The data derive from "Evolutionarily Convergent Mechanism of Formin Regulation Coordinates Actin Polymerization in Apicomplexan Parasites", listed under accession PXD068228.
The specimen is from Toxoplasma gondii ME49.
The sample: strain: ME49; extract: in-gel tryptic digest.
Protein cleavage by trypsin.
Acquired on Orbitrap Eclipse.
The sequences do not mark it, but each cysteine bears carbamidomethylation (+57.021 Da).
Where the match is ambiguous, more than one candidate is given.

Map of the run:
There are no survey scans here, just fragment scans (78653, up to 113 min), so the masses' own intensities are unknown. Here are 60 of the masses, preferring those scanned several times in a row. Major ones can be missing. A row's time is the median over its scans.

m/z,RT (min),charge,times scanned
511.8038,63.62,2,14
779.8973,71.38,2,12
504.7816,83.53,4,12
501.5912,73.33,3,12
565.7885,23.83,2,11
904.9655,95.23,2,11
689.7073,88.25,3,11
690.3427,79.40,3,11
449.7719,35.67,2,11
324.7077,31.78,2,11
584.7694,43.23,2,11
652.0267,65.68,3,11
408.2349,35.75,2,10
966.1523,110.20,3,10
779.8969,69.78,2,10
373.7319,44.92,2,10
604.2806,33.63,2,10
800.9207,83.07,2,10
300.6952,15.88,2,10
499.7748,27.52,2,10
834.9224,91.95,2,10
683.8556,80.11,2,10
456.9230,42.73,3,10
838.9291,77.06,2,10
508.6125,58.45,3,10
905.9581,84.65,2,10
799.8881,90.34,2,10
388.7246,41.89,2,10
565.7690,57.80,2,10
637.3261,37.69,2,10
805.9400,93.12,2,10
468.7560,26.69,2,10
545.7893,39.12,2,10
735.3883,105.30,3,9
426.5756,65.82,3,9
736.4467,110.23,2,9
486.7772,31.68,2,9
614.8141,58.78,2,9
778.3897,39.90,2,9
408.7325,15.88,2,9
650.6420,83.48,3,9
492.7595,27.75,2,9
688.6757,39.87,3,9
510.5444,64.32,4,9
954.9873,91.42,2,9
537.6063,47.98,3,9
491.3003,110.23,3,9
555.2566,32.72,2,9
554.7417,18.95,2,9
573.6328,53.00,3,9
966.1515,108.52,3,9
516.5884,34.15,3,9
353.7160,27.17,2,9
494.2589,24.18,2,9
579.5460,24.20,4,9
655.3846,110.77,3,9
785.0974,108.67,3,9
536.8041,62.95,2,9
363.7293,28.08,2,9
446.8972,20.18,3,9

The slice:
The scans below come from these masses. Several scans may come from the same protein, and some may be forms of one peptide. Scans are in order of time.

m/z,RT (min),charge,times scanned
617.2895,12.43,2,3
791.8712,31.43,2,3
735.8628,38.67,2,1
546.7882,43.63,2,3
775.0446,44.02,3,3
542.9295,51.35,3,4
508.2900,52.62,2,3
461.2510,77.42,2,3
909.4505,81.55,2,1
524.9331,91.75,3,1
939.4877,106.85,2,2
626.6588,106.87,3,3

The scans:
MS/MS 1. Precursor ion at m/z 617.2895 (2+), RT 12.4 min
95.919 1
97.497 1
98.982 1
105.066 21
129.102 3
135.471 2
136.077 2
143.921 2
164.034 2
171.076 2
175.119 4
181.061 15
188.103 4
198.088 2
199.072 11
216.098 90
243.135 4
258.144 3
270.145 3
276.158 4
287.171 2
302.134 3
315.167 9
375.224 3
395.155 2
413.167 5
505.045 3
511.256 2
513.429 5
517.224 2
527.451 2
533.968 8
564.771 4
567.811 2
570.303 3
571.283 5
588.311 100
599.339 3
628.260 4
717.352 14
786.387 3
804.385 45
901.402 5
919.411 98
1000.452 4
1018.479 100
Assignments: [(175.12, "y1 +R"), (588.31, "y6"), (717.35, "y7 +E"), (804.39, "y8 +S"), (919.41, "y9 +D"), (1018.48, "y10 +V"), (216.10, "b2 +SQ"), (315.17, "b3 +V"), (517.22, "b5 +DS"), (570.30, "y6-H2O"), (571.28, "y6-NH3"), (901.40, "y9-H2O"), (564.77, "y11-H2O^2"), (198.09, "b2-H2O"), (199.07, "b2-NH3"), (413.17, "b4-NH3"), (628.26, "b6-H2O"), (188.10, "a2"), (287.17, "a3"), (302.13, "int. VDS")]
Assignment: SQVDSEPGSATR
Reliability: very high
Source protein: Carrier superfamily protein (TGME49_208560, S8FC35)

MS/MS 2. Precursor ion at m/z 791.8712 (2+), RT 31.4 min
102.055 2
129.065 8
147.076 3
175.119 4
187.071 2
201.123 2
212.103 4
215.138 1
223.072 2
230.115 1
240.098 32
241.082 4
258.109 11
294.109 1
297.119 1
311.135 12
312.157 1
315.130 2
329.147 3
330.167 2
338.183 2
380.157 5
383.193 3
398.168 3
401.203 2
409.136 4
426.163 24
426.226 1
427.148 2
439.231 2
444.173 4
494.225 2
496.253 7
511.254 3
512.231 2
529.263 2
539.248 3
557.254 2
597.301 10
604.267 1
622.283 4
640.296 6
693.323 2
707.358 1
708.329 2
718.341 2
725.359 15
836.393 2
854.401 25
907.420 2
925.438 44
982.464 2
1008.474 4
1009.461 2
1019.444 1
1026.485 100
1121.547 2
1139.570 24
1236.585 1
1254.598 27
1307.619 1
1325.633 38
Assignments: [(175.12, "y1 +R"), (338.18, "y2 +Y"), (439.23, "y3 +T"), (496.25, "y4 +G"), (597.30, "y5 +T"), (725.36, "y6 +Q"), (854.40, "y7 +E"), (925.44, "y8 +A"), (1026.49, "y9 +T"), (1139.57, "y10 +I"), (1254.60, "y11 +D"), (1325.63, "y12 +A"), (258.11, "b2 +EQ"), (329.15, "b3 +A"), (444.17, "b4 +D"), (557.25, "b5 +I"), (708.33, "y6-NH3"), (836.39, "y7-H2O"), (907.42, "y8-H2O"), (1008.47, "y9-H2O"), (1009.46, "y9-NH3"), (1236.59, "y11-H2O"), (1307.62, "y12-H2O"), (718.34, "y13-H2O^2"), (240.10, "b2-H2O"), (241.08, "b2-NH3"), (311.14, "b3-H2O"), (426.16, "b4-H2O"), (427.15, "b4-NH3"), (539.25, "b5-H2O"), (640.30, "b6-H2O"), (102.06, "a1"), (230.12, "a2"), (529.26, "a5"), (187.07, "int. AD"), (215.14, "int. IT"), (312.16, "int. DIT-H2O"), (315.13, "int. QAD"), (330.17, "int. DIT"), (401.20, "int. ADIT")]
Assignment: EQADITAEQTGTYR
Reliability: very high
Source protein: Carrier superfamily protein (TGME49_208560, S8FC35)

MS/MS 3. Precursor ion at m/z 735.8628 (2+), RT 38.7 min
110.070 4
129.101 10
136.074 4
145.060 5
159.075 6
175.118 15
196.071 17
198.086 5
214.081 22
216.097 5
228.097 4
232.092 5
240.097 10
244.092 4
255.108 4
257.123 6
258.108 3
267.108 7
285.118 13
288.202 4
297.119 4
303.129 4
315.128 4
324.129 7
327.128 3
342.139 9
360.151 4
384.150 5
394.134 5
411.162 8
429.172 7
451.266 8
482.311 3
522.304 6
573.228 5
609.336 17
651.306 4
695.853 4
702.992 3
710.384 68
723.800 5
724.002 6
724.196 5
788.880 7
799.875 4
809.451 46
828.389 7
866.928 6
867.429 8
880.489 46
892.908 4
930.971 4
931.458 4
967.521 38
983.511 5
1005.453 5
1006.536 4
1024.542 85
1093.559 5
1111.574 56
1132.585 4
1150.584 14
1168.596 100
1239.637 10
Assignments: [(175.12, "y1 +R"), (288.20, "y2 +L"), (451.27, "y3 +Y"), (522.30, "y4 +A"), (609.34, "y5 +S"), (710.38, "y6 +T"), (809.45, "y7 +V"), (880.49, "y8 +A"), (967.52, "y9 +S"), (1024.54, "y10 +G"), (1111.57, "y11 +S"), (1168.60, "y12 +G"), (1239.64, "y13 +A"), (145.06, "b2 +GS"), (232.09, "b3 +S"), (303.13, "b4 +A"), (360.15, "b5 +G"), (1006.54, "y10-H2O"), (1093.56, "y11-H2O"), (1150.58, "y12-H2O"), (214.08, "b3-H2O"), (285.12, "b4-H2O"), (342.14, "b5-H2O"), (429.17, "b6-H2O"), (573.23, "b8-H2O"), (159.08, "int. SA"), (198.09, "int. SAG-H2O"), (216.10, "int. SAG"), (136.07, "imm(Y)")]
Assignment: GSSAGSGSAVTSAYLR
Reliability: very high
Source protein: Transmembrane protein (TGME49_307860, S8EUA3)

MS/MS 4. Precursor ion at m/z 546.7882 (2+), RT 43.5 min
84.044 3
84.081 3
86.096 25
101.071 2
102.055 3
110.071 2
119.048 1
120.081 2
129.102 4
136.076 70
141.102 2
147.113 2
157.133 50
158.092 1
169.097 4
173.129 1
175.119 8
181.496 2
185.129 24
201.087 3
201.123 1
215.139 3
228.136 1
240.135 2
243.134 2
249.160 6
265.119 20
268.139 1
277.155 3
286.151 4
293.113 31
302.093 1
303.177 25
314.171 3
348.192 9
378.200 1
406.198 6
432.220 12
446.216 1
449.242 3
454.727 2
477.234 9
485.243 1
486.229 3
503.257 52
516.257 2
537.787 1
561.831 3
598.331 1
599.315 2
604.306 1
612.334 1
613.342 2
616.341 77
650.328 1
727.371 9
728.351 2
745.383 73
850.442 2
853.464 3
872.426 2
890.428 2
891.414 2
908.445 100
Assignments: [(175.12, "y1 +R"), (303.18, "y2 +Q"), (432.22, "y3 +E"), (503.26, "y4 +A"), (616.34, "y5 +I"), (745.38, "y6 +E"), (908.45, "y7 +Y"), (454.73, "y7^2"), (185.13, "b2 +AL"), (348.19, "b3 +Y"), (477.23, "b4 +E"), (158.09, "y1-NH3"), (286.15, "y2-NH3"), (485.24, "y4-H2O"), (486.23, "y4-NH3"), (598.33, "y5-H2O"), (599.32, "y5-NH3"), (727.37, "y6-H2O"), (728.35, "y6-NH3"), (890.43, "y7-H2O"), (891.41, "y7-NH3"), (446.22, "y7-NH3^2"), (157.13, "a2"), (449.24, "a4"), (537.79, "precursor-H2O^2"), (201.09, "int. AE"), (215.14, "int. EI-CO"), (243.13, "int. EI"), (249.16, "int. LY-CO"), (265.12, "int. YE-CO"), (277.16, "int. LY"), (293.11, "int. YE"), (314.17, "int. EIA"), (406.20, "int. LYE"), (84.04, "imm(E-H2O)"), (86.10, "imm(L/I)"), (101.07, "imm(Q)"), (102.06, "imm(E)"), (136.08, "imm(Y)")]
Assignment: ALYEIAEQR
Reliability: very high
Source protein: Carrier superfamily protein (TGME49_208560, S8FC35)

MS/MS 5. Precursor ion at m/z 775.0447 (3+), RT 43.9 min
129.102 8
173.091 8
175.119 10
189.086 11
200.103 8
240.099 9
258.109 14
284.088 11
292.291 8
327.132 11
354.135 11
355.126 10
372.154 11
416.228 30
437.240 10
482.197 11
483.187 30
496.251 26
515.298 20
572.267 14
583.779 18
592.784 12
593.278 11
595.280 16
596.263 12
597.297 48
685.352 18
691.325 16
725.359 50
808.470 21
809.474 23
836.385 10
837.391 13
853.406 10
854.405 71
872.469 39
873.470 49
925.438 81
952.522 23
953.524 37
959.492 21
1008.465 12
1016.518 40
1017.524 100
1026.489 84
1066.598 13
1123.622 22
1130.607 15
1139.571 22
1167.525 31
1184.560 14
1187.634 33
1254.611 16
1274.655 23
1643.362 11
Compared with scan 2, this peptide measures about 740.38 Da heavier. The peaks in common include that scan's y4, y5, y6, y7, y8, y9, y10 and y11. Shifted by that mass: scan 2's b4 to 1184.56 (b11 here).
Assignments: [(175.12, "y1 +R"), (496.25, "y4 +GTY"), (597.30, "y5 +T"), (725.36, "y6 +Q"), (854.41, "y7 +E"), (925.44, "y8 +A"), (1026.49, "y9 +T"), (1139.57, "y10 +I"), (1254.61, "y11 +D"), (372.15, "b4"), (1184.56, "b11"), (592.78, "b11^2"), (836.39, "y7-H2O"), (1008.47, "y9-H2O"), (284.09, "b3-NH3"), (354.14, "b4-H2O"), (355.13, "b4-NH3"), (482.20, "b5-H2O"), (483.19, "b5-NH3"), (595.28, "b6-H2O"), (596.26, "b6-NH3"), (853.41, "b8-NH3"), (1167.53, "b11-NH3"), (583.78, "b11-H2O^2"), (691.33, "b13-NH3^2"), (173.09, "int. TA"), (200.10, "int. AQ"), (240.10, "int. EQ-H2O"), (258.11, "int. EQ")]
Assignment: QGDAQLKEQADITAEQTGTYR
Reliability: very high
Source protein: Carrier superfamily protein (TGME49_208560, S8FC35)

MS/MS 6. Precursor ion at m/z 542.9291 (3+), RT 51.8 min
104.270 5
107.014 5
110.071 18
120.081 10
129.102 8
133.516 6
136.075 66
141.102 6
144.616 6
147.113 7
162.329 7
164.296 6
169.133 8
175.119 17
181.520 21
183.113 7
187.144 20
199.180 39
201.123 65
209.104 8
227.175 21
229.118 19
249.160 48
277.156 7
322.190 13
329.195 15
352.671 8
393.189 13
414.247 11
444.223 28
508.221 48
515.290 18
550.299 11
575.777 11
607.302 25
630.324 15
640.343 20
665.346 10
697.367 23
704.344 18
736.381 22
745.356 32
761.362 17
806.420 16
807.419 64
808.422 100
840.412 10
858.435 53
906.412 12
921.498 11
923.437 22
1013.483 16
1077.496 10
Assignments: [(175.12, "y1 +R"), (393.19, "y3 +AM(ox)"), (508.22, "y4 +D"), (704.34, "y6 +PV"), (352.67, "y6^2"), (761.36, "y7 +G"), (1077.50, "y10 +GMQ"), (229.12, "b2 +DL"), (550.30, "b5 +LAH"), (923.44, "b9"), (329.20, "y3-CH4SO"), (444.22, "y4-CH4SO"), (640.34, "y6-CH4SO"), (697.37, "y7-CH4SO"), (1013.48, "y10-CH4SO"), (906.41, "b9-NH3"), (201.12, "a2"), (322.19, "int. LAH"), (110.07, "imm(H)")]
Assignment: DLLAHGMQGPVDAM(ox)R
Reliability: very high
Source protein: Carrier superfamily protein (TGME49_208560, S8FC35)

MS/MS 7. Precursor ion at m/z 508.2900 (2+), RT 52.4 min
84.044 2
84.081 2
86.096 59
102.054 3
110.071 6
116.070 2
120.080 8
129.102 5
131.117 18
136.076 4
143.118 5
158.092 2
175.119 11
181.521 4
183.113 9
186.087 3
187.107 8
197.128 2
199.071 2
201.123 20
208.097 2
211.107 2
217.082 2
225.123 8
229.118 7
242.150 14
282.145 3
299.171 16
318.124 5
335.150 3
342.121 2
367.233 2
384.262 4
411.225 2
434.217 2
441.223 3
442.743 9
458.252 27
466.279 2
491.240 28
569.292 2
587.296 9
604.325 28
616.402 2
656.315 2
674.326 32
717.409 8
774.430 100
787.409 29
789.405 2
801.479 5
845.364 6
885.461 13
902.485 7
Assignments: [(175.12, "y1 +R"), (335.15, "y2 +C"), (434.22, "y3 +V"), (491.24, "y4 +G"), (604.33, "y5 +L"), (717.41, "y6 +L"), (774.43, "y7 +G"), (902.49, "y8 +Q"), (242.15, "b2 +LQ"), (299.17, "b3 +G"), (158.09, "y1-NH3"), (318.12, "y2-NH3"), (587.30, "y5-NH3"), (885.46, "y8-NH3"), (225.12, "b2-NH3"), (282.15, "b3-NH3"), (186.09, "int. QG"), (84.04, "imm(Q-NH3)"), (86.10, "imm(L/I)")]
Assignment: LQGLLGVCR
Reliability: very high
Source protein: Carrier superfamily protein (TGME49_208560, S8FC35)

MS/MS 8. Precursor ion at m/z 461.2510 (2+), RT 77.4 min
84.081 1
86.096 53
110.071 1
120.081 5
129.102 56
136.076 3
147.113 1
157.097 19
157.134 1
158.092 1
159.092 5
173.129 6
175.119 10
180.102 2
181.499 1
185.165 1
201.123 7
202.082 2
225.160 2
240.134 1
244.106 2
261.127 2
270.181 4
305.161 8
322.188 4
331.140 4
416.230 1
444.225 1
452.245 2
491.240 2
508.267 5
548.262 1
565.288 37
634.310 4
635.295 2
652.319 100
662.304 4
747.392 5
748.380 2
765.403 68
Assignments: [(175.12, "y1 +R"), (322.19, "y2 +F"), (508.27, "y3 +W"), (565.29, "y4 +G"), (652.32, "y5 +S"), (765.40, "y6 +L"), (157.10, "b2 +GV"), (270.18, "b3 +L"), (158.09, "y1-NH3"), (305.16, "y2-NH3"), (491.24, "y3-NH3"), (548.26, "y4-NH3"), (634.31, "y5-H2O"), (635.30, "y5-NH3"), (748.38, "y6-NH3"), (129.10, "a2"), (452.25, "precursor-H2O^2"), (173.13, "int. LS-CO"), (201.12, "int. LS"), (244.11, "int. GW"), (331.14, "int. SGW"), (444.23, "int. LSGW"), (86.10, "imm(L/I)"), (120.08, "imm(F)"), (159.09, "imm(W)")]
Assignment: GVLSGWFR
Reliability: very high
Source protein: Carrier superfamily protein (TGME49_208560, S8FC35)

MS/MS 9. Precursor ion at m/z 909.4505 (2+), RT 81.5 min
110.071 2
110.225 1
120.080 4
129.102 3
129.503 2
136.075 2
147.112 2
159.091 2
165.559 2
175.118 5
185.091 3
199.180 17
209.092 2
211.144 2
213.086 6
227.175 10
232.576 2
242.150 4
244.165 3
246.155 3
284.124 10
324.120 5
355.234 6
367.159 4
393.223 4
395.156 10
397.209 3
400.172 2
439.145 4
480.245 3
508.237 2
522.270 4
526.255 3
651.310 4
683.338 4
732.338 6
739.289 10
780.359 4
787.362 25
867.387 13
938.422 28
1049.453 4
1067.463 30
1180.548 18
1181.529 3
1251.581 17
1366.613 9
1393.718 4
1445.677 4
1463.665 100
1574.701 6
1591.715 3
Assignments: [(175.12, "y1 +R"), (246.16, "y2 +A"), (393.22, "y3 +F"), (522.27, "y4 +E"), (651.31, "y5 +E"), (780.36, "y6 +E"), (867.39, "y7 +S"), (938.42, "y8 +A"), (1067.46, "y9 +E"), (1180.55, "y10 +L"), (1251.58, "y11 +A"), (1366.61, "y12 +D"), (1463.67, "y13 +P"), (732.34, "y13^2"), (1591.72, "y14 +Q"), (227.18, "b2 +LL"), (355.23, "b3 +Q"), (1049.45, "y9-H2O"), (1445.68, "y13-H2O"), (1574.70, "y14-NH3"), (787.36, "y14-H2O^2"), (199.18, "a2"), (185.09, "int. PD-CO"), (213.09, "int. PD"), (242.15, "int. LQ"), (284.12, "int. PDA"), (397.21, "int. PDAL"), (526.26, "int. PDALE"), (120.08, "imm(F)")]
Assignment: LLQPDALEASEEEFAR
Reliability: very high
Source protein: Transmembrane protein (TGME49_307860, S8EUA3)

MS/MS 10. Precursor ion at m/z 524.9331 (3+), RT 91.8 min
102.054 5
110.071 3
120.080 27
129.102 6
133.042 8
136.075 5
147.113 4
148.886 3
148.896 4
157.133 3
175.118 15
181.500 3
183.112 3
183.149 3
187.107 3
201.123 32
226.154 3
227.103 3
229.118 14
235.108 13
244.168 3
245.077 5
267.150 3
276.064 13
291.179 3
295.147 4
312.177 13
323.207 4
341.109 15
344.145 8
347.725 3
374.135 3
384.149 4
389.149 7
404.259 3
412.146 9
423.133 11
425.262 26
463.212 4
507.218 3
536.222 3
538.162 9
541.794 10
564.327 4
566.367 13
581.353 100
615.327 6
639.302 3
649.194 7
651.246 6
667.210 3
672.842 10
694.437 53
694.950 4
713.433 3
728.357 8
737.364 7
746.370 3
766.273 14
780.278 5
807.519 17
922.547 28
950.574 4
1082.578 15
Assignments: [(175.12, "y1 +R"), (312.18, "y2 +H"), (425.26, "y3 +L"), (581.35, "y5 +GV"), (291.18, "y5^2"), (694.44, "y6 +L"), (347.73, "y6^2"), (807.52, "y7 +L"), (404.26, "y7^2"), (922.55, "y8 +D"), (1082.58, "y9 +C"), (541.79, "y9^2"), (615.33, "y10^2 +F"), (672.84, "y11^2 +D"), (737.36, "y12^2 +E"), (229.12, "b2 +VE"), (344.15, "b3 +D"), (651.25, "b5 +FC"), (766.27, "b6 +D"), (295.15, "y2-NH3"), (564.33, "y5-NH3"), (728.36, "y12-H2O^2"), (201.12, "a2"), (245.08, "int. ED"), (276.06, "int. CD"), (389.15, "int. CDL"), (423.13, "int. DFC"), (538.16, "int. DFCD"), (102.05, "imm(E)"), (110.07, "imm(H)"), (120.08, "imm(F)"), (133.04, "imm(C(cam))")]
Assignment: VEDFCDLLGVLHR
Reliability: very high
Source protein: Transmembrane protein (TGME49_307860, S8EUA3)

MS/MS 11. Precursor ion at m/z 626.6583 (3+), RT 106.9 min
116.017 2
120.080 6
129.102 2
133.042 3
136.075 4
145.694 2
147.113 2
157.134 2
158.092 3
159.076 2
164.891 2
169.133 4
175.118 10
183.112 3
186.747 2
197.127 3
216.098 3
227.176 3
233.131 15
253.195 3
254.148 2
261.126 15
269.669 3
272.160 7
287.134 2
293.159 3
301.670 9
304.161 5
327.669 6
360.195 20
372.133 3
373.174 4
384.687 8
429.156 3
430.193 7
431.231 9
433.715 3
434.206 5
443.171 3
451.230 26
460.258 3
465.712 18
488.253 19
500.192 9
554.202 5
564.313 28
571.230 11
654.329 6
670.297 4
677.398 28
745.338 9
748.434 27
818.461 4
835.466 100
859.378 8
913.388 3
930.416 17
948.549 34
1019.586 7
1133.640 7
Assignments: [(175.12, "y1 +R"), (304.16, "y2 +E"), (451.23, "y3 +F"), (564.31, "y4 +L"), (677.40, "y5 +L"), (748.43, "y6 +A"), (835.47, "y7 +S"), (948.55, "y8 +L"), (1019.59, "y9 +A"), (1133.64, "y10 +N"), (261.13, "b2 +M(ox)L"), (360.20, "b3 +V"), (431.23, "b4 +A"), (488.25, "b5 +G"), (745.34, "b7 +PC"), (859.38, "b8 +N"), (930.42, "b9 +A"), (158.09, "y1-NH3"), (287.13, "y2-NH3"), (434.21, "y3-NH3"), (197.13, "b2-CH4SO"), (913.39, "b9-NH3"), (233.13, "a2"), (460.26, "a5"), (159.08, "int. SA"), (227.18, "int. LL"), (254.15, "int. ALS-H2O"), (272.16, "int. ALS"), (372.13, "int. PCN"), (429.16, "int. GPCN"), (443.17, "int. PCNA"), (120.08, "imm(F)"), (133.04, "imm(C(cam))")]
Assignment: M(ox)LVAGPCNALSALLFER
Reliability: very high
Source protein: Carrier superfamily protein (TGME49_208560, S8FC35)

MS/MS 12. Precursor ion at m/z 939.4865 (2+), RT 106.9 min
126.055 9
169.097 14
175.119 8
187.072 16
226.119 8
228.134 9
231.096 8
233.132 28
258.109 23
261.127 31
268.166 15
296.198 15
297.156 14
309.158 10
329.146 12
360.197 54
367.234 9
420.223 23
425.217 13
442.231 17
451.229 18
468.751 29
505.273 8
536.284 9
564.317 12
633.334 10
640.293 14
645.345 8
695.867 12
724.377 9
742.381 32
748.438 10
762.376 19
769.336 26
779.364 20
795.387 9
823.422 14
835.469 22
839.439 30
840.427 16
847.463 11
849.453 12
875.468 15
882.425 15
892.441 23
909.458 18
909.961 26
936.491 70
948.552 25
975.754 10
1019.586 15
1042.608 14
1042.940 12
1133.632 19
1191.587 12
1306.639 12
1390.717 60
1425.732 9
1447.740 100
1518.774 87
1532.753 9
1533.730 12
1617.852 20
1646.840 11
Same neutral mass as scan 11, at another charge and at about the same time. Recurring here: scan 11's y1, y3, y4, y6, y7, y8, y9 and y10.
Assignments: [(175.12, "y1 +R"), (451.23, "y3 +FE"), (564.32, "y4 +L"), (748.44, "y6 +AL"), (835.47, "y7 +S"), (948.55, "y8 +L"), (1019.59, "y9 +A"), (1133.63, "y10 +N"), (1390.72, "y12 +PC"), (695.87, "y12^2"), (1447.74, "y13 +G"), (724.38, "y13^2"), (1518.77, "y14 +A"), (1617.85, "y15 +V"), (261.13, "b2 +M(ox)L"), (360.20, "b3 +V"), (296.20, "b3-CH4SO"), (367.23, "b4-CH4SO"), (795.39, "b8-CH4SO"), (233.13, "a2"), (226.12, "int. AGP"), (228.13, "int. VAG")]
Assignment: M(ox)LVAGPCNALSALLFER
Reliability: very high
Source protein: Carrier superfamily protein (TGME49_208560, S8FC35)

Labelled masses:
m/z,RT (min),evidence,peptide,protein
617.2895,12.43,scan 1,SQVDSEPGSATR,Carrier superfamily protein (S8FC35)
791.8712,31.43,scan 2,EQADITAEQTGTYR,Carrier superfamily protein (S8FC35)
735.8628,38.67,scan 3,GSSAGSGSAVTSAYLR,Transmembrane protein (S8EUA3)
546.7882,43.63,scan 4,ALYEIAEQR,Carrier superfamily protein (S8FC35)
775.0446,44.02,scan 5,QGDAQLKEQADITAEQTGTYR,Carrier superfamily protein (S8FC35)
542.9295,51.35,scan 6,DLLAHGMQGPVDAM(ox)R,Carrier superfamily protein (S8FC35)
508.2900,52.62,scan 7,LQGLLGVCR,Carrier superfamily protein (S8FC35)
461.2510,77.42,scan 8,GVLSGWFR,Carrier superfamily protein (S8FC35)
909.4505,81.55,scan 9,LLQPDALEASEEEFAR,Transmembrane protein (S8EUA3)
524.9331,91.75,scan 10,VEDFCDLLGVLHR,Transmembrane protein (S8EUA3)
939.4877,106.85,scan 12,M(ox)LVAGPCNALSALLFER,Carrier superfamily protein (S8FC35)
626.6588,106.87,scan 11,M(ox)LVAGPCNALSALLFER,Carrier superfamily protein (S8FC35)

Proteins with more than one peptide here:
- Scans 1, 2, 4, 5, 6, 7, 8, 11 and 12: 8 peptides of Carrier superfamily protein (TGME49_208560, S8FC35). These scans cover residues 498-512, 529-549, 597-634 and 640-656 of its 670 residues.
- Scans 3, 9 and 10: 3 peptides of Transmembrane protein (TGME49_307860, S8EUA3). These scans cover residues 966-978, 1123-1138 and 2104-2119 of its 4107 residues.